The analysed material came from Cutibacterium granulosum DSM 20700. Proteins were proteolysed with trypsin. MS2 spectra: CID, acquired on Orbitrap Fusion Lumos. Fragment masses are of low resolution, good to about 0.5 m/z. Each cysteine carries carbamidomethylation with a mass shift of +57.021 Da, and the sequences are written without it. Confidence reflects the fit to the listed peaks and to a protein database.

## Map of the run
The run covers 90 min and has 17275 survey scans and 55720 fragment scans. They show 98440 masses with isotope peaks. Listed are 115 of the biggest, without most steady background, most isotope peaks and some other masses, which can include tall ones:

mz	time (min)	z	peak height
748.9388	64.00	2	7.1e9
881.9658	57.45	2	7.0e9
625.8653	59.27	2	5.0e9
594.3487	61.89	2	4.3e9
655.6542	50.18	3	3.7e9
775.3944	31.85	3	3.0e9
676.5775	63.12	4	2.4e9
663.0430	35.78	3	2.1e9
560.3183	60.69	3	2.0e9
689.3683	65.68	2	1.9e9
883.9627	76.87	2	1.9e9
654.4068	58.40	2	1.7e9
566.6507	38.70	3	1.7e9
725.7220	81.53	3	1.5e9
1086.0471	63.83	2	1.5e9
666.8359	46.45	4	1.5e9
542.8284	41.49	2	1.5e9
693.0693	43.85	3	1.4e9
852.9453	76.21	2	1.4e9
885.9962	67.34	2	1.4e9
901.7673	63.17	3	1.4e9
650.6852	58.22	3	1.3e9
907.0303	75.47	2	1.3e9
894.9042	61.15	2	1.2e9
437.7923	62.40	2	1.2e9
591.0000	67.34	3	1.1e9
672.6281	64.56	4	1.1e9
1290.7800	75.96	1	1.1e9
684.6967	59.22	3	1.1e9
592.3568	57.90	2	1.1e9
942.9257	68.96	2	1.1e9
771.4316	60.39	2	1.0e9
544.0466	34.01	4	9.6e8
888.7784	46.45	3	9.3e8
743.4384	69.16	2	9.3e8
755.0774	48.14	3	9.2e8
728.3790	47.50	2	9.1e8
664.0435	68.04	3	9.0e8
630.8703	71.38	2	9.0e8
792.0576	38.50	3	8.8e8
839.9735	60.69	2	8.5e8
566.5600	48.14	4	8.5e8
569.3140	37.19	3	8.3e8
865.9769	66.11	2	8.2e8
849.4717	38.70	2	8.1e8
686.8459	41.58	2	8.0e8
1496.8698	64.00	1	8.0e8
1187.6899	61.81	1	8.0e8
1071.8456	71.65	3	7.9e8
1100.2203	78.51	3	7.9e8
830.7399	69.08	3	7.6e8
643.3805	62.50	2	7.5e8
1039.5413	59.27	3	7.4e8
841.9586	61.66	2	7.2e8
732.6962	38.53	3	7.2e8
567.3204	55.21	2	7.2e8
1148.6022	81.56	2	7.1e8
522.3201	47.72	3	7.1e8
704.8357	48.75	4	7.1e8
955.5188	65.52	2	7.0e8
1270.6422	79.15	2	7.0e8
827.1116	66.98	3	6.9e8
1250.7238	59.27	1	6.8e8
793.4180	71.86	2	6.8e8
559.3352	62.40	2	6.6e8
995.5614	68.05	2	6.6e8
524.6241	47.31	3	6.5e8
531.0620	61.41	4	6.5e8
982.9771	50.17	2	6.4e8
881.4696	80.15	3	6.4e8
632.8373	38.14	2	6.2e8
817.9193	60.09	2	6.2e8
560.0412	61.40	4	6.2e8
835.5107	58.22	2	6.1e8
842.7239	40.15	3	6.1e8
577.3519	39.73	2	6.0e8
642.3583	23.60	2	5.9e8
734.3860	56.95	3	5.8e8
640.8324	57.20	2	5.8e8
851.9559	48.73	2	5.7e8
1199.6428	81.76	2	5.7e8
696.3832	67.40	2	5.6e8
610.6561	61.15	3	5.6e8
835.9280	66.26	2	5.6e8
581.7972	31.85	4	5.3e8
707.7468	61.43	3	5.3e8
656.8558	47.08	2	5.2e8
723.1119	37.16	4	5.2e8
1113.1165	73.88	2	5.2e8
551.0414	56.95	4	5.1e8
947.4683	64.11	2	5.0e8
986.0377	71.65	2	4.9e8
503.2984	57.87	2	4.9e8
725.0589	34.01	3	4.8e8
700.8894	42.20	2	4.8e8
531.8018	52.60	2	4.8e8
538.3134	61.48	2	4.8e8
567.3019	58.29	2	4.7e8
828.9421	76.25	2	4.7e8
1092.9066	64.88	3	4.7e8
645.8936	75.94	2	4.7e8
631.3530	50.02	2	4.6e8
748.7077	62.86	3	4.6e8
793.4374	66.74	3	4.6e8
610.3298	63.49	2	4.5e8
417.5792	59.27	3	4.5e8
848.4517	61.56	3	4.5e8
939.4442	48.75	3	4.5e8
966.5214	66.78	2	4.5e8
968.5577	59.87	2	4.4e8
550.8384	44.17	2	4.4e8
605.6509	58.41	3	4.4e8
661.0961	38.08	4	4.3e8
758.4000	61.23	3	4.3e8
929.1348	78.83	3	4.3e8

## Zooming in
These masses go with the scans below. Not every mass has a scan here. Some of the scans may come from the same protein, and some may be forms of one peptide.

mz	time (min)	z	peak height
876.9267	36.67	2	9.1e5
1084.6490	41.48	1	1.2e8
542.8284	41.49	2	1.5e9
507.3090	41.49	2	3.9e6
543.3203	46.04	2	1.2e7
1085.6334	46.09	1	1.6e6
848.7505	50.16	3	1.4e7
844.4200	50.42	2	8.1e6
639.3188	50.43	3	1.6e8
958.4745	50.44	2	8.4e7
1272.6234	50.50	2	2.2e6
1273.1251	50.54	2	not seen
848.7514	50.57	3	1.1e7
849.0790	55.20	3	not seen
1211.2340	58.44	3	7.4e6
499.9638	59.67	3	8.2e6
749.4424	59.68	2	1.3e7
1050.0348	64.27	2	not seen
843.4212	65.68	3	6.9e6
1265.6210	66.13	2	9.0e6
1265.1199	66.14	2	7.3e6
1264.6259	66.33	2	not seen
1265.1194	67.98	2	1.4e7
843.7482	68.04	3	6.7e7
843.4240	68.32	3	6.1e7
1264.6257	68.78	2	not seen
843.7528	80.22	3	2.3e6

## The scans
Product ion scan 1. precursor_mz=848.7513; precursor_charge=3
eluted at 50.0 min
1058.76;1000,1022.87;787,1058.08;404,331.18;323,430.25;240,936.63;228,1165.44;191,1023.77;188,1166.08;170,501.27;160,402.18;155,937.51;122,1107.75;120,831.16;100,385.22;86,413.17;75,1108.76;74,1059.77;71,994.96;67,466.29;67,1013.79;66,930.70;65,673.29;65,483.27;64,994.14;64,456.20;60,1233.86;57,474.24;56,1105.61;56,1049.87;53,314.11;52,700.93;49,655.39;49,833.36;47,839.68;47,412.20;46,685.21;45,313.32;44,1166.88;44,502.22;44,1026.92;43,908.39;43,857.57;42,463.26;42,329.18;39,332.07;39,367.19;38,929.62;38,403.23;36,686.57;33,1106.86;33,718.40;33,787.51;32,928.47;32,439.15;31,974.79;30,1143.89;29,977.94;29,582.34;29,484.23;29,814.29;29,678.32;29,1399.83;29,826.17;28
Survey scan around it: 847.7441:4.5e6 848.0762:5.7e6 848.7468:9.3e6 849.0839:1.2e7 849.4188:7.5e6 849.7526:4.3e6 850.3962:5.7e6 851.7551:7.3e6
Proposed sequence: TNDVAGDGTTTATVLAQAM[Oxidation]VHEGLR
Probability correct: 0.90
Not ruled out: -
From: Chaperonin GroEL (groEL, A0A9X5R4R2)
Fragment matches:
- 314.11: b(3)-17
- 331.18: b(3)
- 402.18: a(4)
- 412.20: b(4)-18
- 413.17: b(4)-17
- 430.25: b(4)
- 474.24: y(4)
- 483.27: b(5)-18
- 501.27: b(5)
- 502.22: b(5)+i
- 655.39: b(7)-18
- 673.29: b(7)
- 928.47: y(8)
- 936.63: y(18)^2
- 994.14: y(19)^2
- 1022.87: y(20)^2
- 1058.08: y(21)^2
- 1107.75: y(22)^2
- 1165.44: y(23)^2

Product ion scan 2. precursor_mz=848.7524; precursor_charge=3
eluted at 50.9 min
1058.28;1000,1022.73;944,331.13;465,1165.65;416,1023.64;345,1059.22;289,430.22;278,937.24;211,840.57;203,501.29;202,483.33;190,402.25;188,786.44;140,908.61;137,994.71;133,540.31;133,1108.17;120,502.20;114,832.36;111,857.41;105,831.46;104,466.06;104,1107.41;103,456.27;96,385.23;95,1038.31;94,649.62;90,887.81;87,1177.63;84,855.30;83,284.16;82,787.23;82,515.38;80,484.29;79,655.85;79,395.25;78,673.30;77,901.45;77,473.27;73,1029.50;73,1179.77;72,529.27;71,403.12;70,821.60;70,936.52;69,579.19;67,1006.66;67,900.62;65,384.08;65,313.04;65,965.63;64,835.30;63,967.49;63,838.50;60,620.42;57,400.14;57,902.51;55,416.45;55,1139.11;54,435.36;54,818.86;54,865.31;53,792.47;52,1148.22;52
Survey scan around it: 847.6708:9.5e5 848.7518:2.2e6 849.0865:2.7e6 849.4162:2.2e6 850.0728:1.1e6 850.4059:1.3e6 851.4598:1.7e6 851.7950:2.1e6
Same precursor as scan 1. Recurring here: that scan's b(3), b(4), b(5), b(7), y(18)^2, y(20)^2, y(21)^2 and y(22)^2.
Proposed sequence: TNDVAGDGTTTATVLAQAM[Oxidation]VHEGLR
Probability correct: 0.90
Not ruled out: -
From: Chaperonin GroEL (groEL, A0A9X5R4R2)
Fragment matches:
- 313.04: b(3)-18
- 331.13: b(3)
- 402.25: a(4)
- 430.22: b(4)
- 456.27: y(4)-18
- 473.27: a(5)
- 483.33: b(5)-18
- 501.29: b(5)
- 540.31: b(6)-18
- 673.30: b(7)
- 831.46: b(9)
- 857.41: y(7)
- 936.52: y(18)^2
- 967.49: b(20)^2
- 1022.73: y(20)^2
- 1058.28: y(21)^2
- 1107.41: y(22)^2

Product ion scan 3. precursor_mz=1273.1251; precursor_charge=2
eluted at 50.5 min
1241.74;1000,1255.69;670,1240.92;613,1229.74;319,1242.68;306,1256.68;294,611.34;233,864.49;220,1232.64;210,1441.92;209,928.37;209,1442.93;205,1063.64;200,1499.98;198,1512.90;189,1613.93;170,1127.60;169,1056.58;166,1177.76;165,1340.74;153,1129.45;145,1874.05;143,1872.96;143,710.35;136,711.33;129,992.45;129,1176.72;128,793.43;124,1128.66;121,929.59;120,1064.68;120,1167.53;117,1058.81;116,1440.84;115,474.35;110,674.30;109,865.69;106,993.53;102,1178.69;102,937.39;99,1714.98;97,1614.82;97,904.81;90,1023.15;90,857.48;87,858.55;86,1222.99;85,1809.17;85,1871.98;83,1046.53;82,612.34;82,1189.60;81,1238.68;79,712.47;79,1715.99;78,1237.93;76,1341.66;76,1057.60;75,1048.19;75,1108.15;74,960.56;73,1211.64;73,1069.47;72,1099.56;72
Compared with scan 1, the neutral mass is about 1.00 Da heavier. Shared peaks include scan 1's y(4), y(8), y(20)^2 and y(22)^2.
Proposed sequence: TNDVAGDGTTTATVLAQ[Deamidated]AM[Oxidation]VHEGLR
Probability correct: 0.90
Not ruled out: -
From: Chaperonin GroEL (groEL, A0A9X5R4R2)
Fragment matches:
- 474.35: y(4)
- 611.34: y(5)
- 612.34: y(5)+i
- 710.35: y(6)
- 857.48: y(7)
- 928.37: y(8)
- 1023.15: y(20)^2
- 1058.81: y(21)^2
- 1108.15: y(22)^2
- 1241.74: y(11)
- 1242.68: y(11)+i
- 1340.74: y(12)
- 1341.66: y(12)+i
- 1441.92: y(13)
- 1442.93: y(13)+i
- 1512.90: y(14)
- 1613.93: y(15)
- 1614.82: y(15)+i
- 1714.98: y(16)
- 1715.99: y(16)+i
- 1872.96: y(18)
- 1874.05: y(18)+i

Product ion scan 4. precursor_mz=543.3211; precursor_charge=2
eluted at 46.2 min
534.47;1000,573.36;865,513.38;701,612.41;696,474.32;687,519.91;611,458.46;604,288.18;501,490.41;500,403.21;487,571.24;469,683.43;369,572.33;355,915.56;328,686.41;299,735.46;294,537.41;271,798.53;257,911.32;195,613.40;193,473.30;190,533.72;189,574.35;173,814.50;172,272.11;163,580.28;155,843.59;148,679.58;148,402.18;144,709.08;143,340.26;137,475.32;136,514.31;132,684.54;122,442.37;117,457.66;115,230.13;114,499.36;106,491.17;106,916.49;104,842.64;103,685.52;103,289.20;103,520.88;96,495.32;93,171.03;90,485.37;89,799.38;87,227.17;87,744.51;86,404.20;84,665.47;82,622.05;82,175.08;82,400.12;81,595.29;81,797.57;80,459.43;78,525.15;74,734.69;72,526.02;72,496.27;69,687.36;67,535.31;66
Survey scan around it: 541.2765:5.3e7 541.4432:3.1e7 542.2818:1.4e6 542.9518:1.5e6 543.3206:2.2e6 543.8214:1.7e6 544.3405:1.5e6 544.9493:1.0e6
Proposed sequence: AVTQLVAN[Deamidated]LR
Probability correct: 0.98
Not ruled out: -
From: Chaperonin GroEL (groEL, A0A9X5R4R2)
Fragment matches:
- 171.03: b(2)
- 175.08: y(1)
- 272.11: b(3)
- 288.18: y(2)
- 400.12: b(4)
- 403.21: y(3)
- 404.20: y(3)+i
- 458.46: y(8)^2
- 474.32: y(4)
- 475.32: y(4)+i
- 485.37: a(5)
- 495.32: b(5)-18
- 513.38: b(5)
- 514.31: b(5)+i
- 534.47: p-18^2
- 573.36: y(5)
- 574.35: y(5)+i
- 595.29: b(6)-17
- 612.41: b(6)
- 613.40: b(6)+i
- 665.47: b(7)-18
- 683.43: b(7)
- 684.54: b(7)+i
- 686.41: y(6)
- 687.36: y(6)+i
- 797.57: y(7)-17
- 798.53: b(8)
- 799.38: b(8)+i
- 814.50: y(7)
- 915.56: y(8)
- 916.49: y(8)+i

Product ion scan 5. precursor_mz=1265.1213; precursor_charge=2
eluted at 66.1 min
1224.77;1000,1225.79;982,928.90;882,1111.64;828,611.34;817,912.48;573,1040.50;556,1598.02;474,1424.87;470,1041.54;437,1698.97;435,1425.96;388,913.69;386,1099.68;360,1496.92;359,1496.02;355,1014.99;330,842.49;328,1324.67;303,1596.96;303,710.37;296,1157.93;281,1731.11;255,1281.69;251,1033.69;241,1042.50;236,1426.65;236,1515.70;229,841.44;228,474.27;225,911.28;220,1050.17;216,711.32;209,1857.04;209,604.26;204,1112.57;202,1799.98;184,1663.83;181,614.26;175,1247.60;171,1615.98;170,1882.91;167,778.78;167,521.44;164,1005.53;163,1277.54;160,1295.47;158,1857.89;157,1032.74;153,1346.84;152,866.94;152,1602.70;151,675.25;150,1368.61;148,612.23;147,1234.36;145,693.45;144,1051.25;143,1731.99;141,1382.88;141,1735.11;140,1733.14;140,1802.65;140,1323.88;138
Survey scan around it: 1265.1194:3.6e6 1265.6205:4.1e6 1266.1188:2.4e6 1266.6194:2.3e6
Relative to scan 3, this peptide measures about 16.01 Da lighter. The peaks in common include scan 3's y(4), y(5) and y(6). Moved by the same mass: that scan's y(7) to 841.44, y(8) to 912.48, y(12) to 1324.67, y(14) to 1496.92, y(15) to 1598.02.
Proposed sequence: TNDVAGDGTTTATVLAQ[Deamidated]AMVHEGLR
Probability correct: 0.75
Not ruled out: another sequence or form (0.25)
From: Chaperonin GroEL (groEL, A0A9X5R4R2), if the peptide is right
Fragment matches:
- 474.27: y(4)
- 611.34: y(5)
- 612.23: y(5)+i
- 693.45: y(6)-17
- 710.37: y(6)
- 841.44: y(7)
- 912.48: y(8)
- 928.90: y(18)^2
- 1005.53: a(11)
- 1014.99: y(20)^2
- 1033.69: b(11)
- 1157.93: y(23)^2
- 1324.67: y(12)
- 1496.92: y(14)
- 1598.02: y(15)
- 1698.97: y(16)
- 1799.98: y(17)
- 1857.04: y(18)
- 1857.89: y(18)+i

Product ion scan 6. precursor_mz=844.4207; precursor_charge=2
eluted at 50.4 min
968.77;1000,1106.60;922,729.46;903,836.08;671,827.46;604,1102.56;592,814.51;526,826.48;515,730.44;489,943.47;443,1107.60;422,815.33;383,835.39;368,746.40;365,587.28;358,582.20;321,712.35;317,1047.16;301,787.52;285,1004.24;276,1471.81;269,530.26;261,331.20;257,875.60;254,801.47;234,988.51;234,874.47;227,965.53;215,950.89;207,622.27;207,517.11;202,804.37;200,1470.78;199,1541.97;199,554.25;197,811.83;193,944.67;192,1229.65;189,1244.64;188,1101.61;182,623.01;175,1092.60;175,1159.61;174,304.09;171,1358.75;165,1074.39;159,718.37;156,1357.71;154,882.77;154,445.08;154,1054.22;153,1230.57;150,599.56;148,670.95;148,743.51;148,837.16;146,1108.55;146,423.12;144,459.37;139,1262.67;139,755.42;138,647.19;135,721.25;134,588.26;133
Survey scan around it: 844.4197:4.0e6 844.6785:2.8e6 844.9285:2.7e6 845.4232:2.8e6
Proposed sequence: DLTDHYENLGAQLAK
Probability correct: 0.99
Not ruled out: -
From: Chaperonin GroEL (groEL, A0A9X5R4R2)
Fragment matches:
- 331.20: y(3)
- 445.08: b(4)
- 459.37: y(4)
- 530.26: y(5)
- 554.25: a(5)
- 582.20: b(5)
- 587.28: y(6)
- 588.26: y(6)+i
- 622.27: y(11)^2
- 814.51: y(8)
- 835.39: p-18^2
- 943.47: y(9)
- 944.67: y(9)+i
- 1106.60: y(10)
- 1107.60: y(10)+i
- 1229.65: b(11)
- 1230.57: b(11)+i
- 1357.71: b(12)
- 1358.75: y(12)
- 1470.78: b(13)

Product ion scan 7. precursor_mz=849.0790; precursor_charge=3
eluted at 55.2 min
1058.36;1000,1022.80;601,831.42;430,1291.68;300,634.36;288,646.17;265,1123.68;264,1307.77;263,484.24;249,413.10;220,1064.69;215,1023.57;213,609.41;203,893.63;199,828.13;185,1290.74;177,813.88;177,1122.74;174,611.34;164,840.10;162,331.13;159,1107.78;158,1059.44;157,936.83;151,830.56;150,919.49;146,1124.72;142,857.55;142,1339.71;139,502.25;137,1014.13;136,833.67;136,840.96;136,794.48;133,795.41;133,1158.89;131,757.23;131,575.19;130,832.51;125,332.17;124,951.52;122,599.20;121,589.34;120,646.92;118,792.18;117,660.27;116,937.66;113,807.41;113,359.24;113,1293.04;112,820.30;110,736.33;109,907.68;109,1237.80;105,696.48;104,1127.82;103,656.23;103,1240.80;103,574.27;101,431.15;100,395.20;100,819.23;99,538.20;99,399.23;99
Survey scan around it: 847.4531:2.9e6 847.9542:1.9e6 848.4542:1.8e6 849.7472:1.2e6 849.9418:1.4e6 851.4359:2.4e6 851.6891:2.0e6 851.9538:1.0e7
The same neutral mass as scan 3, in a different charge state, but 5 min later. A modification may sit on another residue here, which would move the fragments between the two sites. The peaks in common include that scan's y(5), y(20)^2, y(21)^2 and y(22)^2.
Proposed sequence: TN[Deamidated]DVAGDGTTTATVLAQAM[Oxidation]VHEGLR
Probability correct: 0.95
Not ruled out: -
From: Chaperonin GroEL (groEL, A0A9X5R4R2)
Fragment matches:
- 413.10: b(4)-18
- 431.15: b(4)
- 484.24: b(5)-18
- 502.25: b(5)
- 611.34: y(5)
- 656.23: b(7)-18
- 807.41: y(15)^2
- 857.55: y(7) or y(16)^2
- 936.83: y(18)^2
- 1022.80: y(20)^2
- 1058.36: y(21)^2
- 1107.78: y(22)^2
- 1240.80: y(11)
- 1339.71: y(12)

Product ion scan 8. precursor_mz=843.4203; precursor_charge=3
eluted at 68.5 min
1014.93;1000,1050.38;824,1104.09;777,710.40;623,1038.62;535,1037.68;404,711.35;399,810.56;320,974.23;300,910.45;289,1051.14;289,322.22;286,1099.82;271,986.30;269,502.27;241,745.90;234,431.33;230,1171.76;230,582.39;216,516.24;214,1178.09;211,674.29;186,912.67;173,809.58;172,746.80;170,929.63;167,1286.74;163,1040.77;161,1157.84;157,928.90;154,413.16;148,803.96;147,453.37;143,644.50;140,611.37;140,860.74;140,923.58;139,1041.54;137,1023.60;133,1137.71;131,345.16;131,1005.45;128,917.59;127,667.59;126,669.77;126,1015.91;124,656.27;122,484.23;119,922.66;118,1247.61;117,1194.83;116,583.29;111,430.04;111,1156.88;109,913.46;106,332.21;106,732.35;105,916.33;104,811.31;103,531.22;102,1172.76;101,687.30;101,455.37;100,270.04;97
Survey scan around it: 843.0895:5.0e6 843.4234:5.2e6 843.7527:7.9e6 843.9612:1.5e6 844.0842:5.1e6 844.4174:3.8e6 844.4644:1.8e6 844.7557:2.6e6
Against scan 1, the neutral mass is about 15.99 Da lighter. Recurring here: scan 1's b(4). Moved by the same mass, divided by the ion's charge: that scan's y(8) to 912.67, y(18)^2 to 928.90, y(19)^2 to 986.30, y(20)^2 to 1014.93, y(21)^2 to 1050.38.
Proposed sequence: TNDVAGDGTTTATVLAQAMVHEGLR
Probability correct: 0.99
Not ruled out: -
From: Chaperonin GroEL (groEL, A0A9X5R4R2)
Fragment matches:
- 345.16: y(3)
- 413.16: b(4)-17
- 430.04: b(4)
- 484.23: b(5)-17
- 611.37: y(5)
- 656.27: b(7)-17
- 710.40: y(6)
- 912.67: y(8)
- 928.90: y(18)^2
- 986.30: y(19)^2
- 1014.93: y(20)^2
- 1023.60: y(9)-17
- 1050.38: y(21)^2
- 1099.82: y(22)^2

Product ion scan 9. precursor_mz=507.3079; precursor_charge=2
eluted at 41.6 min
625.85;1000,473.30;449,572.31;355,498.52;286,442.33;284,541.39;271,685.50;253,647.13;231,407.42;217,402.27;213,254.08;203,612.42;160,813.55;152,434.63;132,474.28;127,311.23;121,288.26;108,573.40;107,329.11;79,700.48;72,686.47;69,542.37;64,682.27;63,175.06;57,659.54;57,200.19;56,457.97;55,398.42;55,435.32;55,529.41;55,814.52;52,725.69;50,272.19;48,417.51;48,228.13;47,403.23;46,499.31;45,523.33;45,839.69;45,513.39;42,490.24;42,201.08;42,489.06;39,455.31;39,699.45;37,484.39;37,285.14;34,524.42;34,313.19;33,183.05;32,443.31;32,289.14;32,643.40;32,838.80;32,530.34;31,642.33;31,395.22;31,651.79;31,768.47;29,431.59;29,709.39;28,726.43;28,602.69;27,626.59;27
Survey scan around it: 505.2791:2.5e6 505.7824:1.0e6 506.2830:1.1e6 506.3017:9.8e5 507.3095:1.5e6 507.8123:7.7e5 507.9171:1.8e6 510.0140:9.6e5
Against scan 4, this peptide measures about 72.03 Da lighter. Recurring here: that scan's y(2). Shifted by that mass: scan 4's b(8) to 726.43 (b(7) here), y(4) to 402.27 (y(3) here).
Proposed sequence: VTQLVANLR
Probability correct: 0.99
Not ruled out: -
From: Chaperonin GroEL (groEL, A0A9X5R4R2)
Fragment matches:
- 288.26: y(2)
- 311.23: b(3)-18
- 402.27: y(3)
- 403.23: y(3)+i
- 407.42: y(7)^2
- 442.33: b(4)
- 443.31: b(4)+i
- 473.30: y(4)
- 474.28: y(4)+i
- 498.52: p-18^2
- 513.39: a(5)
- 523.33: b(5)-18
- 541.39: b(5)
- 542.37: b(5)+i
- 572.31: y(5)
- 573.40: y(5)+i
- 612.42: b(6)
- 685.50: y(6)
- 686.47: y(6)+i
- 709.39: b(7)-17
- 726.43: b(7)
- 813.55: y(7)
- 814.52: y(7)+i
- 839.69: b(8)

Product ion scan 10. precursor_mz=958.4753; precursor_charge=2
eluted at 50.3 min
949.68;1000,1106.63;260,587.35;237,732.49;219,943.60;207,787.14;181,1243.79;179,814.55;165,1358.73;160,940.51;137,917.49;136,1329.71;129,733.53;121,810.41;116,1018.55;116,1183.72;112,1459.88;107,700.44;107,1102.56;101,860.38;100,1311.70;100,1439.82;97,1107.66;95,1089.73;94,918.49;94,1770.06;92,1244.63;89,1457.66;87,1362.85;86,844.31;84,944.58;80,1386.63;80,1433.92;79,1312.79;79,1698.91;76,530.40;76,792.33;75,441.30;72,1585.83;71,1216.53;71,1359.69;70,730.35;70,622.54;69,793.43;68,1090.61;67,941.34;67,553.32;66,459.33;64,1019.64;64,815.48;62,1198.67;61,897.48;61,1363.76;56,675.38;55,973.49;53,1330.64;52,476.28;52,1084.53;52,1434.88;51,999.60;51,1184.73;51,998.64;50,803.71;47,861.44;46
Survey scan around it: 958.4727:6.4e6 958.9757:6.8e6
Compared with scan 6, the neutral mass is about 228.11 Da heavier. The two peak together, so the shorter may have broken off the longer in the ion source. The peaks in common include that scan's y(4), y(5), y(6), y(8), y(9), y(10), y(11)^2 and y(12). Moved by the same mass: scan 6's b(5) to 810.41 (b(7) here), b(11) to 1457.66 (b(13) here), b(12) to 1585.83 (b(14) here), b(13) to 1698.91 (b(15) here).
Proposed sequence: EVDLTDHYENLGAQLAK
Probability correct: 0.99
Not ruled out: -
From: Chaperonin GroEL (groEL, A0A9X5R4R2)
Fragment matches:
- 441.30: y(4)-18
- 459.33: y(4)
- 530.40: y(5)
- 587.35: y(6)
- 622.54: y(11)^2
- 700.44: y(7)
- 730.35: y(13)^2
- 787.14: y(14)^2
- 792.33: b(7)-18
- 810.41: b(7)
- 814.55: y(8)
- 815.48: y(8)+i
- 943.60: y(9)
- 944.58: y(9)+i
- 949.68: p-18^2
- 973.49: b(8)
- 1084.53: b(9)-18
- 1102.56: b(9)
- 1106.63: y(10)
- 1107.66: y(10)+i
- 1198.67: b(10)-18
- 1216.53: b(10)
- 1243.79: y(11)
- 1244.63: y(11)+i
- 1311.70: b(11)-18
- 1312.79: b(11)-18+i
- 1329.71: b(11)
- 1330.64: b(11)+i
- 1358.73: y(12)
- 1359.69: y(12)+i
- 1386.63: b(12)
- 1439.82: b(13)-18
- 1457.66: b(13)
- 1459.88: y(13)
- 1585.83: b(14)
- 1698.91: b(15)

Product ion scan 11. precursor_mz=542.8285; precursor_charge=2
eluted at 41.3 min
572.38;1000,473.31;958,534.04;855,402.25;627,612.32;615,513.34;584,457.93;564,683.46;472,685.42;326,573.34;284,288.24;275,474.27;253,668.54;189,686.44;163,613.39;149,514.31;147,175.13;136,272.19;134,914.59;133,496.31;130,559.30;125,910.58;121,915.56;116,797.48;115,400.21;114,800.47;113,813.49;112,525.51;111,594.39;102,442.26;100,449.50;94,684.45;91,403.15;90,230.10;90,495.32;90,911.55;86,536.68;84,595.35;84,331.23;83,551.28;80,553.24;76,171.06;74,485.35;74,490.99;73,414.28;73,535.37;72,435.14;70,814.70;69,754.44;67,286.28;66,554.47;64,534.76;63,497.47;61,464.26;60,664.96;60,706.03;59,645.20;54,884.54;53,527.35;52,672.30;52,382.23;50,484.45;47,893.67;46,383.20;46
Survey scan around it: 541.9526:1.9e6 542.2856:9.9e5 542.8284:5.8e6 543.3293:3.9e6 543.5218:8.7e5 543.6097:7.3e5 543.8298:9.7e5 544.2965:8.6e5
Compared with scan 4, the neutral mass is about 0.99 Da lighter. Recurring here: scan 4's b(2), b(3), b(4), b(5), b(6), b(7), y(1) and y(2).
Proposed sequence: AVTQLVANLR
Probability correct: 0.99
Not ruled out: -
From: Chaperonin GroEL (groEL, A0A9X5R4R2)
Fragment matches:
- 171.06: b(2)
- 175.13: y(1)
- 272.19: b(3)
- 288.24: y(2)
- 382.23: b(4)-18
- 400.21: b(4)
- 402.25: y(3)
- 403.15: y(3)+i
- 457.93: y(8)^2
- 473.31: y(4)
- 474.27: y(4)+i
- 485.35: a(5)
- 495.32: b(5)-18
- 496.31: b(5)-17
- 513.34: b(5)
- 514.31: b(5)+i
- 534.04: p-18^2
- 572.38: y(5)
- 573.34: y(5)+i
- 594.39: b(6)-18
- 612.32: b(6)
- 613.39: b(6)+i
- 683.46: b(7)
- 684.45: b(7)+i
- 685.42: y(6)
- 686.44: y(6)+i
- 797.48: b(8)
- 813.49: y(7)
- 893.67: b(9)-17
- 910.58: b(9)
- 911.55: b(9)+i
- 914.59: y(8)

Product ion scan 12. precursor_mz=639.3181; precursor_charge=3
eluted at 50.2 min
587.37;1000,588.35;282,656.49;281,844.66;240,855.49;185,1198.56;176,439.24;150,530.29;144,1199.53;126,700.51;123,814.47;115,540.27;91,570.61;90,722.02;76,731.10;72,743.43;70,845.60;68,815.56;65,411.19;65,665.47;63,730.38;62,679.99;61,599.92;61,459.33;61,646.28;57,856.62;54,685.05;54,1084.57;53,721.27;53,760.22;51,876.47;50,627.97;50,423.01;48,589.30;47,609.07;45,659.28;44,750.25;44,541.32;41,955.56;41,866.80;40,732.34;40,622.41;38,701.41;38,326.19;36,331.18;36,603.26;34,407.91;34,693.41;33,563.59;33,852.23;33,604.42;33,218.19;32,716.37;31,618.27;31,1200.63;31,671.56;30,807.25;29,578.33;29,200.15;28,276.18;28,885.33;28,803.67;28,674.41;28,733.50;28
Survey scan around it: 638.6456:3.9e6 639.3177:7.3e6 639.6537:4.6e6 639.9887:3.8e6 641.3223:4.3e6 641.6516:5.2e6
The same neutral mass as scan 10, in a different charge state and at about the same time. Shared peaks include scan 10's y(4), y(6), y(7), y(8), y(11)^2 and y(13)^2.
Proposed sequence: EVDLTDHYENLGAQLAK
Probability correct: 0.99
Not ruled out: -
From: Chaperonin GroEL (groEL, A0A9X5R4R2)
Fragment matches:
- 200.15: y(2)-18
- 218.19: y(2)
- 326.19: b(3)-18
- 331.18: y(3)
- 407.91: y(8)^2
- 439.24: b(4)-18
- 459.33: y(4)
- 530.29: y(5) or a(5)
- 540.27: b(5)-18
- 541.32: b(5)-18+i
- 587.37: y(6)
- 588.35: y(6)+i
- 622.41: y(11)^2
- 656.49: b(11)-18^2
- 665.47: b(11)^2
- 679.99: y(12)^2
- 700.51: y(7)
- 701.41: y(7)+i
- 730.38: y(13)^2
- 814.47: y(8)
- 815.56: y(8)+i
- 844.66: y(15)^2
- 1198.56: b(10)-18
- 1199.53: b(10)-18+i

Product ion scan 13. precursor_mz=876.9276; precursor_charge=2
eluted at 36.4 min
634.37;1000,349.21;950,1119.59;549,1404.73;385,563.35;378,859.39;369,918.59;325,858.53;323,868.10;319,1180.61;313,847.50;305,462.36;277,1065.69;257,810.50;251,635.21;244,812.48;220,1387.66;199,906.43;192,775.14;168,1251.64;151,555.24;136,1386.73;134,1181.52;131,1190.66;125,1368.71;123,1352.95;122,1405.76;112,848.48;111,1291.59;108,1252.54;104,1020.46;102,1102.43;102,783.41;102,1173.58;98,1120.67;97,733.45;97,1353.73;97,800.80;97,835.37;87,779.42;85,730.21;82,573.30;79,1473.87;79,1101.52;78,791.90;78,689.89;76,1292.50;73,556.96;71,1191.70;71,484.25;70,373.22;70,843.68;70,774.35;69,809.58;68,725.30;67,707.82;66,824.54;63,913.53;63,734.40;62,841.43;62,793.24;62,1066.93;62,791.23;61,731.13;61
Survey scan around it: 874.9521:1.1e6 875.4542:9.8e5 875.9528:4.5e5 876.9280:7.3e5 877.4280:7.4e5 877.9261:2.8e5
Proposed sequence: AVETTADM[Oxidation]ANVATISSR
Probability correct: 0.99
Not ruled out: -
From: Chaperonin GroEL (groEL, A0A9X5R4R2)
Fragment matches:
- 349.21: y(3)
- 373.22: a(4)
- 462.36: y(4)
- 484.25: b(5)-18
- 555.24: b(6)-18
- 563.35: y(5)
- 573.30: b(6)
- 634.37: y(6)
- 635.21: y(6)+i
- 733.45: y(7)
- 791.90: y(15)^2
- 835.37: b(8)
- 841.43: y(16)^2
- 847.50: y(8)
- 848.48: y(8)+i
- 868.10: p-18^2
- 906.43: b(9)
- 918.59: y(9)
- 1020.46: b(10)
- 1065.69: y(10)
- 1101.52: b(11)-18
- 1102.43: b(11)-17
- 1119.59: b(11)
- 1120.67: b(11)+i
- 1173.58: b(12)-17
- 1180.61: y(11)
- 1181.52: y(11)+i
- 1190.66: b(12)
- 1191.70: b(12)+i
- 1251.64: y(12)
- 1252.54: y(12)+i
- 1291.59: b(13)
- 1292.50: b(13)+i
- 1386.73: b(14)-18
- 1387.66: b(14)-17
- 1404.73: b(14)
- 1405.76: b(14)+i
- 1473.87: b(15)-18

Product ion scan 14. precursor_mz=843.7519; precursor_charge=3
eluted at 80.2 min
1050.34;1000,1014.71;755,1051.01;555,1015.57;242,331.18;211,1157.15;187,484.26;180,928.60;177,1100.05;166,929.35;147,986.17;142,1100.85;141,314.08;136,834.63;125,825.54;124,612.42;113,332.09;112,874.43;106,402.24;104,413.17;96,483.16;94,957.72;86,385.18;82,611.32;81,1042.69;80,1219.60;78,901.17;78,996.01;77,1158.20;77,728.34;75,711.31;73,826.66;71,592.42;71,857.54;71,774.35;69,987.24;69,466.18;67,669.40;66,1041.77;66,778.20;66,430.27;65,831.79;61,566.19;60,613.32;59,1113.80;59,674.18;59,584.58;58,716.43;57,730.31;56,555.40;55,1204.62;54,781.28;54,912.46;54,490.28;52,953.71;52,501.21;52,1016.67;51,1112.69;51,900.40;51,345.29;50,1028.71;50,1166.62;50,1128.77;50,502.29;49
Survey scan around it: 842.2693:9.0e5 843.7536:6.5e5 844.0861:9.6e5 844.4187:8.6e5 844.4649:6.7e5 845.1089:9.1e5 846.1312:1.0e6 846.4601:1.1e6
Relative to scan 8, the neutral mass is about 0.99 Da heavier. Shared peaks include that scan's b(4), y(3), y(5), y(8), y(18)^2, y(20)^2, y(21)^2 and y(22)^2.
Proposed sequence: TNDVAGDGTTTATVLAQ[Deamidated]AMVHEGLR
Probability correct: 0.75
Not ruled out: TNDVAGDGTTTATVLAQAMVHEGLR selected as M+1 (0.20)
The extra dalton could be deamidation or an isotope peak.
From: Chaperonin GroEL (groEL, A0A9X5R4R2)
Fragment matches, taking the likeliest candidate:
- 314.08: b(3)-17
- 331.18: b(3)
- 345.29: y(3)
- 402.24: a(4)
- 413.17: b(4)-17
- 430.27: b(4)
- 483.16: b(5)-18
- 484.26: b(5)-17
- 501.21: b(5)
- 611.32: y(5)
- 730.31: b(8)
- 900.40: y(17)^2
- 912.46: y(8)
- 929.35: y(18)^2
- 1014.71: y(20)^2
- 1028.71: b(21)^2
- 1050.34: y(21)^2
- 1100.05: y(22)^2

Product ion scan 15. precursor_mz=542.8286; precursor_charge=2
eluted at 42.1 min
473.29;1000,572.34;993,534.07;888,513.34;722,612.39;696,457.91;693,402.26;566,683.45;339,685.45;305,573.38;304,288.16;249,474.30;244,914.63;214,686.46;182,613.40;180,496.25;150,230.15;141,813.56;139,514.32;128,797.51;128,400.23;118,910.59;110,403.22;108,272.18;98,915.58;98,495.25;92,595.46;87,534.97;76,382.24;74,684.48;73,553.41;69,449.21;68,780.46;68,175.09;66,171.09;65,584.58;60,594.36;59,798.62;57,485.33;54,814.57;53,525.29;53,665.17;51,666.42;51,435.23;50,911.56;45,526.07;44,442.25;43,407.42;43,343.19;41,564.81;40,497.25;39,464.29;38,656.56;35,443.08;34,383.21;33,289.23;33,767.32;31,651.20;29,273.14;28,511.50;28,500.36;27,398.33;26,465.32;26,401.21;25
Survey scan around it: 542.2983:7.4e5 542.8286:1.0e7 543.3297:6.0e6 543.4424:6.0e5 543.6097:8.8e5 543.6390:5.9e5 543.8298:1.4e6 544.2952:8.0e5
The same precursor as scan 11. Recurring here: that scan's y(2), y(3), y(4), y(5), y(6), y(7), y(8) and y(8)^2.
Proposed sequence: AVTQLVANLR
Probability correct: 0.99
Not ruled out: -
From: Chaperonin GroEL (groEL, A0A9X5R4R2)
Fragment matches:
- 171.09: b(2)
- 175.09: y(1)
- 272.18: b(3)
- 288.16: y(2)
- 382.24: b(4)-18
- 400.23: b(4)
- 401.21: b(4)+i
- 402.26: y(3)
- 403.22: y(3)+i
- 457.91: y(8)^2
- 473.29: y(4)
- 474.30: y(4)+i
- 485.33: a(5)
- 495.25: b(5)-18
- 496.25: b(5)-17
- 497.25: b(5)-17+i
- 513.34: b(5)
- 514.32: b(5)+i
- 534.07: p-18^2
- 572.34: y(5)
- 573.38: y(5)+i
- 594.36: b(6)-18
- 595.46: b(6)-17
- 612.39: b(6)
- 613.40: b(6)+i
- 683.45: b(7)
- 684.48: b(7)+i
- 685.45: y(6)
- 780.46: b(8)-17
- 797.51: b(8)
- 798.62: b(8)+i
- 813.56: y(7)
- 814.57: y(7)+i
- 910.59: b(9)
- 911.56: b(9)+i
- 914.63: y(8)
- 915.58: y(8)+i

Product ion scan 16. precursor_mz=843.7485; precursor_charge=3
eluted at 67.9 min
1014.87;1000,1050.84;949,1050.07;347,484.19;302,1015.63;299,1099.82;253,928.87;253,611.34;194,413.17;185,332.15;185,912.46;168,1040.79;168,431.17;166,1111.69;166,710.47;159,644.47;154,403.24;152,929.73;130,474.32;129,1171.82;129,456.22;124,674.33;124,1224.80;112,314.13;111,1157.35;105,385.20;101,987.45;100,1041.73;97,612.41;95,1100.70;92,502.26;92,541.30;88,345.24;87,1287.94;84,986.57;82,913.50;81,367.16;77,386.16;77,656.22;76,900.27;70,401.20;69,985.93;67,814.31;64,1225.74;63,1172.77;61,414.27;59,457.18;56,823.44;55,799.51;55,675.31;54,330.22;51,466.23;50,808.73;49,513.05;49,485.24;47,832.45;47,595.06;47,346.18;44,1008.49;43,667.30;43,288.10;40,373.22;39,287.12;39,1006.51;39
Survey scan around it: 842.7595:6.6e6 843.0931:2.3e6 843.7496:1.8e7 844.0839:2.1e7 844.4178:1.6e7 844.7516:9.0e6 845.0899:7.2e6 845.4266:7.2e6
Relative to scan 8, the neutral mass is about 0.98 Da heavier. Shared peaks include that scan's y(5), y(6), y(8), y(18)^2, y(19)^2, y(20)^2, y(21)^2 and y(22)^2.
Proposed sequence: TN[Deamidated]DVAGDGTTTATVLAQAMVHEGLR
Probability correct: 0.95
Not ruled out: -
From: Chaperonin GroEL (groEL, A0A9X5R4R2)
Fragment matches:
- 314.13: b(3)-18
- 332.15: b(3)
- 345.24: y(3)
- 403.24: a(4)
- 413.17: b(4)-18
- 431.17: b(4)
- 456.22: y(4)-18
- 474.32: y(4)
- 484.19: b(5)-18
- 502.26: b(5)
- 541.30: b(6)-18
- 611.34: y(5)
- 612.41: y(5)+i
- 644.47: b(14)-18^2
- 656.22: b(7)-18
- 674.33: b(7)
- 675.31: b(7)+i
- 710.47: y(6)
- 814.31: b(9)-18
- 823.44: y(7)-18
- 832.45: b(9)
- 900.27: y(17)^2
- 912.46: y(8)
- 913.50: y(8)+i
- 928.87: y(18)^2
- 985.93: y(19)^2
- 1014.87: y(20)^2
- 1050.07: y(21)^2
- 1099.82: y(22)^2
- 1111.69: y(10)
- 1157.35: y(23)^2
- 1224.80: y(11)
- 1225.74: y(11)+i

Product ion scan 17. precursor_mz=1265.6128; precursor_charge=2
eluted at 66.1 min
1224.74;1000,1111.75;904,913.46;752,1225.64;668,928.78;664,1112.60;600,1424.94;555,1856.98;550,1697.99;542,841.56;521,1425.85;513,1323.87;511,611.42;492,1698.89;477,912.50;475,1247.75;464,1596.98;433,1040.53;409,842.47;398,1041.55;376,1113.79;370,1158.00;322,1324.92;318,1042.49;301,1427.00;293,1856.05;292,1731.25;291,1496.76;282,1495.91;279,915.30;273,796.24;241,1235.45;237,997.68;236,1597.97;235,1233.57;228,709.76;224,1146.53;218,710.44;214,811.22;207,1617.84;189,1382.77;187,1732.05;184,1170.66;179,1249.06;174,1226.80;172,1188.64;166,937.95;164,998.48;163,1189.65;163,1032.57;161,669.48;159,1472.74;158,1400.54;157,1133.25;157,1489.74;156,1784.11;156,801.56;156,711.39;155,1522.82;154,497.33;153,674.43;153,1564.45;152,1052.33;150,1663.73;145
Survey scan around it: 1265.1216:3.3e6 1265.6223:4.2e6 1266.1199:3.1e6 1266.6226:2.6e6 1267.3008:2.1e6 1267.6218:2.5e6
Against scan 16, this peptide measures about 0.99 Da heavier. Recurring here: that scan's b(7), y(5), y(6) and y(8).
Proposed sequence: TN[Deamidated]DVAGDGTTTATVLAQ[Deamidated]AMVHEGLR
Probability correct: 0.65
Not ruled out: TN[Deamidated]DVAGDGTTTATVLAQAMVHEGLR selected as M+1 (0.15); another sequence or form (0.20)
The extra dalton could be deamidation or an isotope peak.
From: Chaperonin GroEL (groEL, A0A9X5R4R2), if the peptide is right
Fragment matches, taking the likeliest candidate:
- 611.42: y(5)
- 674.43: b(7)
- 710.44: y(6)
- 841.56: y(7)
- 912.50: y(8)
- 915.30: b(10)-18
- 1041.55: y(9)
- 1042.49: y(9)+i
- 1112.60: y(10)
- 1113.79: y(10)+i
- 1158.00: y(23)^2
- 1188.64: b(13)-18
- 1472.74: b(16)-17
- 1489.74: b(16)
- 1496.76: y(14)
- 1698.89: y(16)
- 1856.98: y(18)

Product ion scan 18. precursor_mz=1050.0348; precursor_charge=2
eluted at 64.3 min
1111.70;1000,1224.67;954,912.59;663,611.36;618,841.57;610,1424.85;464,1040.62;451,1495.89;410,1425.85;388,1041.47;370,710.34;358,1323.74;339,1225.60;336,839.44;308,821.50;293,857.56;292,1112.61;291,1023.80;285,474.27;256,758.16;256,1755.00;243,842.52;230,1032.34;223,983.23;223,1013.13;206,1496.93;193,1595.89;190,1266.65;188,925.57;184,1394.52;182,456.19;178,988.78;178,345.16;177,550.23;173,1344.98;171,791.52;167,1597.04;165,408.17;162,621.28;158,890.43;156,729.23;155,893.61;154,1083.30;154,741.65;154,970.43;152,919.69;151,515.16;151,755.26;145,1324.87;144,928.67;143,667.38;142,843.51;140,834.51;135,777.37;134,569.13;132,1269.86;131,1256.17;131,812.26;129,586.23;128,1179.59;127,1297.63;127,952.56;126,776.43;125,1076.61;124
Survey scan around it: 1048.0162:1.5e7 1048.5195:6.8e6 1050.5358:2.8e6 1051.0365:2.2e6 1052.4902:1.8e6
Compared with scan 8, this peptide measures about 429.18 Da lighter. The peaks in common include that scan's y(3), y(5), y(6), y(8) and y(18)^2.
Proposed sequence: AGDGTTTATVLAQAMVHEGLR
Probability correct: 0.99
Not ruled out: -
From: Chaperonin GroEL (groEL, A0A9X5R4R2)
Fragment matches:
- 345.16: y(3)
- 474.27: y(4)
- 586.23: b(7)-18
- 611.36: y(5)
- 710.34: y(6)
- 776.43: b(9)
- 841.57: y(7)
- 842.52: y(7)+i
- 857.56: b(10)-18
- 912.59: y(8)
- 928.67: y(18)^2
- 970.43: b(11)-18
- 988.78: b(11)
- 1040.62: y(9)
- 1111.70: y(10)
- 1112.61: y(10)+i
- 1224.67: y(11)
- 1225.60: y(11)+i
- 1323.74: y(12)
- 1324.87: y(12)+i
- 1424.85: y(13)
- 1425.85: y(13)+i
- 1495.89: y(14)
- 1496.93: y(14)+i
- 1755.00: b(18)

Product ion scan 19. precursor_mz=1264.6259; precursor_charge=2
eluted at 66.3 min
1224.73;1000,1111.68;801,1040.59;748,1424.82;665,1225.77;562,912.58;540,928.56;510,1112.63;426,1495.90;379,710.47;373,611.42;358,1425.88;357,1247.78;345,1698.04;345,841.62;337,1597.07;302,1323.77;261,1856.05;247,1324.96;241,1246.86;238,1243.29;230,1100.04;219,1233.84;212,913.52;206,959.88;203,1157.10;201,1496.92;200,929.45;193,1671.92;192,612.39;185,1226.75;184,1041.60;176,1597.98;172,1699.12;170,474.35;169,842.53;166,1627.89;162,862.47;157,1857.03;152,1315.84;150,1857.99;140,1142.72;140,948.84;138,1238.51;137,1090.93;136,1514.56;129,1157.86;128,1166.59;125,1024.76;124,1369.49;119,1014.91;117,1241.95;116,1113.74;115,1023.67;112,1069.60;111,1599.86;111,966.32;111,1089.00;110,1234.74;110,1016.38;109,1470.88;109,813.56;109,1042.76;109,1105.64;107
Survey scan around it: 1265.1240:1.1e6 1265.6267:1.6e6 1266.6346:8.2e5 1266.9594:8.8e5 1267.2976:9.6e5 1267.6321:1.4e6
Same neutral mass as scan 8, in a different charge state, but 2 min earlier. Recurring here: that scan's y(5), y(6), y(8) and y(18)^2.
Proposed sequence: TNDVAGDGTTTATVLAQAMVHEGLR
Probability correct: 0.99
Not ruled out: -
From: Chaperonin GroEL (groEL, A0A9X5R4R2)
Fragment matches:
- 474.35: y(4)
- 611.42: y(5)
- 612.39: y(5)+i
- 710.47: y(6)
- 813.56: b(9)-18
- 841.62: y(7)
- 842.53: y(7)+i
- 912.58: y(8)
- 913.52: y(8)+i
- 928.56: y(18)^2
- 1023.67: y(9)-17
- 1040.59: y(9)
- 1041.60: y(9)+i
- 1111.68: y(10)
- 1112.63: y(10)+i
- 1157.10: y(23)^2
- 1224.73: y(11)
- 1225.77: y(11)+i
- 1323.77: y(12)
- 1324.96: y(12)+i
- 1424.82: y(13)
- 1425.88: y(13)+i
- 1470.88: b(16)-18
- 1495.90: y(14)
- 1496.92: y(14)+i
- 1597.07: y(15)
- 1597.98: y(15)+i
- 1599.86: b(17)-17
- 1698.04: y(16)
- 1699.12: y(16)+i
- 1856.05: y(18)
- 1857.03: y(18)+i

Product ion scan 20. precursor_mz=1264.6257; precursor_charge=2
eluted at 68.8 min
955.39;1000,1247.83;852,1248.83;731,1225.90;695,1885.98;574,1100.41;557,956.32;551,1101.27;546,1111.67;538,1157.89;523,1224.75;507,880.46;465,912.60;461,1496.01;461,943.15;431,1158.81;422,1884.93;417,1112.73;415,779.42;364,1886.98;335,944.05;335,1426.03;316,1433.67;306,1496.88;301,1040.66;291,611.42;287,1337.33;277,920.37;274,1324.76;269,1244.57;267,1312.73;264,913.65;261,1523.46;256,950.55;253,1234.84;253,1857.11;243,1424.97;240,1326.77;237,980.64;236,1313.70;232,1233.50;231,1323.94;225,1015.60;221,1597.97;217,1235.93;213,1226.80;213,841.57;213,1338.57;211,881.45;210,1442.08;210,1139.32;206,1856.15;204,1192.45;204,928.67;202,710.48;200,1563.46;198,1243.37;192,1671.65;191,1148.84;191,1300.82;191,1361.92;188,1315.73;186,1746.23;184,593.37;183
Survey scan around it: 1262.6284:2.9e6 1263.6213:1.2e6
Same precursor as scan 19, but 2 min later. The peaks in common include that scan's y(9), y(10), y(11), y(12), y(13), y(14), y(18) and y(18)^2.
Proposed sequence: TNDVAGDGTTTATVLAQAMVHEGLR
Probability correct: 0.90
Not ruled out: -
From: Chaperonin GroEL (groEL, A0A9X5R4R2)
Fragment matches:
- 593.37: y(5)-18
- 611.42: y(5)
- 710.48: y(6)
- 841.57: y(7)
- 912.60: y(8)
- 913.65: y(8)+i
- 928.67: y(18)^2
- 1015.60: b(11)-18
- 1040.66: y(9)
- 1111.67: y(10)
- 1112.73: y(10)+i
- 1224.75: y(11)
- 1323.94: y(12)
- 1424.97: y(13)
- 1496.01: y(14)
- 1496.88: y(14)+i
- 1856.15: y(18)
- 1857.11: y(18)+i

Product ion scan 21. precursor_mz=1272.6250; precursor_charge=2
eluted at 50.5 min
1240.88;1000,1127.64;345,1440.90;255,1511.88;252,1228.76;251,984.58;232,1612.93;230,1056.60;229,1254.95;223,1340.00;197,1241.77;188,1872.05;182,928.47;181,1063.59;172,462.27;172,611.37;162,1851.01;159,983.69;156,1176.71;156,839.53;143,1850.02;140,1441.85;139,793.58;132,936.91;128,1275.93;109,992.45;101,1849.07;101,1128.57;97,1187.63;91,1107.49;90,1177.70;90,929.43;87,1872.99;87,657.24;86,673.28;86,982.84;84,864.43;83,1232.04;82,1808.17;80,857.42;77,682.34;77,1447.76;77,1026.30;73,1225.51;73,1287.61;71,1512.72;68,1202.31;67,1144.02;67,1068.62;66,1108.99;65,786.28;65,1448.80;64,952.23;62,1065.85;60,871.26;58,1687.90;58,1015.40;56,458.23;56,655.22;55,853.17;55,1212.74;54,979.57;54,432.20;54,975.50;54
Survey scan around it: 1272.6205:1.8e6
Same neutral mass as scan 2, in a different charge state and at about the same time. Recurring here: scan 2's b(7), y(7) and y(22)^2.
Proposed sequence: TNDVAGDGTTTATVLAQAM[Oxidation]VHEGLR
Probability correct: 0.99
Not ruled out: -
From: Chaperonin GroEL (groEL, A0A9X5R4R2)
Fragment matches:
- 611.37: y(5)
- 655.22: b(7)-18
- 673.28: b(7)
- 839.53: y(7)-18
- 857.42: y(7)
- 928.47: y(8)
- 929.43: y(8)+i
- 1015.40: b(11)-18
- 1056.60: y(9)
- 1107.49: y(22)^2
- 1127.64: y(10)
- 1128.57: y(10)+i
- 1187.63: b(13)-18
- 1240.88: y(11)
- 1241.77: y(11)+i
- 1287.61: b(14)-17
- 1440.90: y(13)
- 1441.85: y(13)+i
- 1511.88: y(14)
- 1512.72: y(14)+i
- 1612.93: y(15)
- 1687.90: b(18)
- 1872.05: y(18)
- 1872.99: y(18)+i

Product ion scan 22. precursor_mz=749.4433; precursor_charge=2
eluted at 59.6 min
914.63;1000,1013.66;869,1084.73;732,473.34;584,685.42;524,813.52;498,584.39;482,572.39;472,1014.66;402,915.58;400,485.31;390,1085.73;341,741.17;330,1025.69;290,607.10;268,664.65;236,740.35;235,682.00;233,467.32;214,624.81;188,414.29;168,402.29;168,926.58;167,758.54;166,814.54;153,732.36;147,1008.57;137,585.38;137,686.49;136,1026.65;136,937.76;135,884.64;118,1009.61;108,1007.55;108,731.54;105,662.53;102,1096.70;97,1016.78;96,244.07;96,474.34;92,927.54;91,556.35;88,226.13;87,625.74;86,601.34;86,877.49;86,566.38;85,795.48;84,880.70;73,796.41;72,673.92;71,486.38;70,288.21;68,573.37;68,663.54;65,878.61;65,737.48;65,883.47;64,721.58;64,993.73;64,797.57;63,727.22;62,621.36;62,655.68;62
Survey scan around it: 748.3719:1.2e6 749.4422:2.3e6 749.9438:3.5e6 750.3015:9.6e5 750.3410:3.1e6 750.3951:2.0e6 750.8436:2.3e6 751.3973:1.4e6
Compared with scan 15, this peptide measures about 413.23 Da heavier. Recurring here: scan 15's y(2), y(3), y(4), y(5), y(7) and y(8). Shifted by that mass, divided by the ion's charge: scan 15's b(2) to 584.39 (b(6) here), b(5) to 926.58 (b(9) here), b(6) to 1025.69 (b(10) here), b(7) to 1096.70 (b(11) here), y(8)^2 to 664.65 (y(12)^2 here).
Proposed sequence: GIDKAVTQLVANLR
Probability correct: 0.99
Not ruled out: -
From: Chaperonin GroEL (groEL, A0A9X5R4R2)
Fragment matches:
- 288.21: y(2)
- 402.29: y(3)
- 414.29: b(4)
- 467.32: b(5)-18
- 473.34: y(4)
- 474.34: y(4)+i
- 485.31: b(5)
- 486.38: b(5)+i
- 556.35: a(6)
- 566.38: b(6)-18
- 572.39: y(5)
- 573.37: y(5)+i
- 584.39: b(6)
- 585.38: b(6)+i
- 607.10: y(11)^2
- 662.53: b(13)^2
- 664.65: y(12)^2
- 685.42: b(7) or y(6)
- 740.35: p-18^2
- 795.48: b(8)-18
- 813.52: y(7)
- 814.54: y(7)+i
- 914.63: y(8)
- 915.58: y(8)+i
- 926.58: b(9)
- 927.54: b(9)+i
- 1007.55: b(10)-18
- 1008.57: b(10)-17
- 1009.61: b(10)-17+i
- 1013.66: y(9)
- 1014.66: y(9)+i
- 1025.69: b(10)
- 1026.65: b(10)+i
- 1084.73: y(10)
- 1085.73: y(10)+i
- 1096.70: b(11)

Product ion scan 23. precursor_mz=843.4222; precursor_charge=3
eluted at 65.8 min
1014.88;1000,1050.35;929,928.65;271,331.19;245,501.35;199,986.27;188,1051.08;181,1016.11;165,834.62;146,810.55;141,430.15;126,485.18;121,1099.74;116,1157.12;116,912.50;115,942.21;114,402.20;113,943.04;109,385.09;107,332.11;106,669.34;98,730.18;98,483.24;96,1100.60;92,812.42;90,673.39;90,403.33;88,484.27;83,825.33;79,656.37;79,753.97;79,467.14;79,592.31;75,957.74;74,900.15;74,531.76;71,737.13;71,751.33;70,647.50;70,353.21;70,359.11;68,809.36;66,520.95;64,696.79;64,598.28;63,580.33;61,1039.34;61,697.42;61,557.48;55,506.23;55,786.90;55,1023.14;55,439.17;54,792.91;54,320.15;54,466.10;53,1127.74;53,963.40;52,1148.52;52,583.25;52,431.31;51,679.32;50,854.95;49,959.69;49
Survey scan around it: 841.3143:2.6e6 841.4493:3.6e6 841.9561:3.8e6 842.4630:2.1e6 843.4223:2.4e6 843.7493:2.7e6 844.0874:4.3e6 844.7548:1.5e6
Same precursor as scan 8, but 3 min earlier. The peaks in common include that scan's b(4), y(8), y(18)^2, y(19)^2, y(20)^2, y(21)^2 and y(22)^2.
Proposed sequence: TNDVAGDGTTTATVLAQAMVHEGLR
Probability correct: 0.90
Not ruled out: -
From: Chaperonin GroEL (groEL, A0A9X5R4R2)
Fragment matches:
- 331.19: b(3)
- 402.20: a(4)
- 430.15: b(4)
- 431.31: b(4)+i
- 483.24: b(5)-18
- 501.35: b(5)
- 656.37: b(7)-17
- 673.39: b(7)
- 730.18: b(8)
- 900.15: y(17)^2
- 912.50: y(8)
- 928.65: y(18)^2
- 959.69: b(20)^2
- 986.27: y(19)^2
- 1014.88: y(20)^2
- 1050.35: y(21)^2
- 1099.74: y(22)^2
- 1157.12: y(23)^2

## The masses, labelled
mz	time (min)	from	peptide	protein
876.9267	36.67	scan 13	AVETTADM[Oxidation]ANVATISSR	groEL
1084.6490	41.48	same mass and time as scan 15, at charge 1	AVTQLVANLR	groEL
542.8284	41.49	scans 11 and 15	AVTQLVANLR	groEL
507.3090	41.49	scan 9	VTQLVANLR	groEL
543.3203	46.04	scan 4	AVTQLVAN[Deamidated]LR	groEL
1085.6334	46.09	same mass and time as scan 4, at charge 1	AVTQLVAN[Deamidated]LR	groEL
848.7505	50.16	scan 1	TNDVAGDGTTTATVLAQAM[Oxidation]VHEGLR	groEL
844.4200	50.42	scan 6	DLTDHYENLGAQLAK	groEL
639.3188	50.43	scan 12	EVDLTDHYENLGAQLAK	groEL
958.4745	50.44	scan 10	EVDLTDHYENLGAQLAK	groEL
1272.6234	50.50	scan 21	TNDVAGDGTTTATVLAQAM[Oxidation]VHEGLR	groEL
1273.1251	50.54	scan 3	TNDVAGDGTTTATVLAQ[Deamidated]AM[Oxidation]VHEGLR	groEL
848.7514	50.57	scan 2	TNDVAGDGTTTATVLAQAM[Oxidation]VHEGLR	groEL
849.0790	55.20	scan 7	TN[Deamidated]DVAGDGTTTATVLAQAM[Oxidation]VHEGLR	groEL
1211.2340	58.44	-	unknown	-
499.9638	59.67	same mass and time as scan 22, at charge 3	GIDKAVTQLVANLR	groEL
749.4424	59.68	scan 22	GIDKAVTQLVANLR	groEL
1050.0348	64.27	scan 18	AGDGTTTATVLAQAMVHEGLR	groEL
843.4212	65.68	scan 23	TNDVAGDGTTTATVLAQAMVHEGLR	groEL
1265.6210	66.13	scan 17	TN[Deamidated]DVAGDGTTTATVLAQ[Deamidated]AMVHEGLR (uncertain)	groEL, if the peptide is right
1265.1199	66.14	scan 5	TNDVAGDGTTTATVLAQ[Deamidated]AMVHEGLR (uncertain)	groEL, if the peptide is right
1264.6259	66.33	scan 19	TNDVAGDGTTTATVLAQAMVHEGLR	groEL
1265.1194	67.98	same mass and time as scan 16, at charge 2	TN[Deamidated]DVAGDGTTTATVLAQAMVHEGLR	groEL
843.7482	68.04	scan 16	TN[Deamidated]DVAGDGTTTATVLAQAMVHEGLR	groEL
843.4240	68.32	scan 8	TNDVAGDGTTTATVLAQAMVHEGLR	groEL
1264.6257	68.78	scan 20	TNDVAGDGTTTATVLAQAMVHEGLR	groEL
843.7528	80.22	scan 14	TNDVAGDGTTTATVLAQ[Deamidated]AMVHEGLR (uncertain)	groEL

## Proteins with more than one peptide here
- Scans 1, 2, 3, 4, 6, 7, 8, 9, 10, 11, 12, 13, 14, 15, 16, 18, 19, 20, 21, 22 and 23: 8 peptides of Chaperonin GroEL (groEL, A0A9X5R4R2). These scans cover residues 59-75, 81-105, 119-132 and 137-153 of its 531 residues. Scans 5 and 17 may belong here too.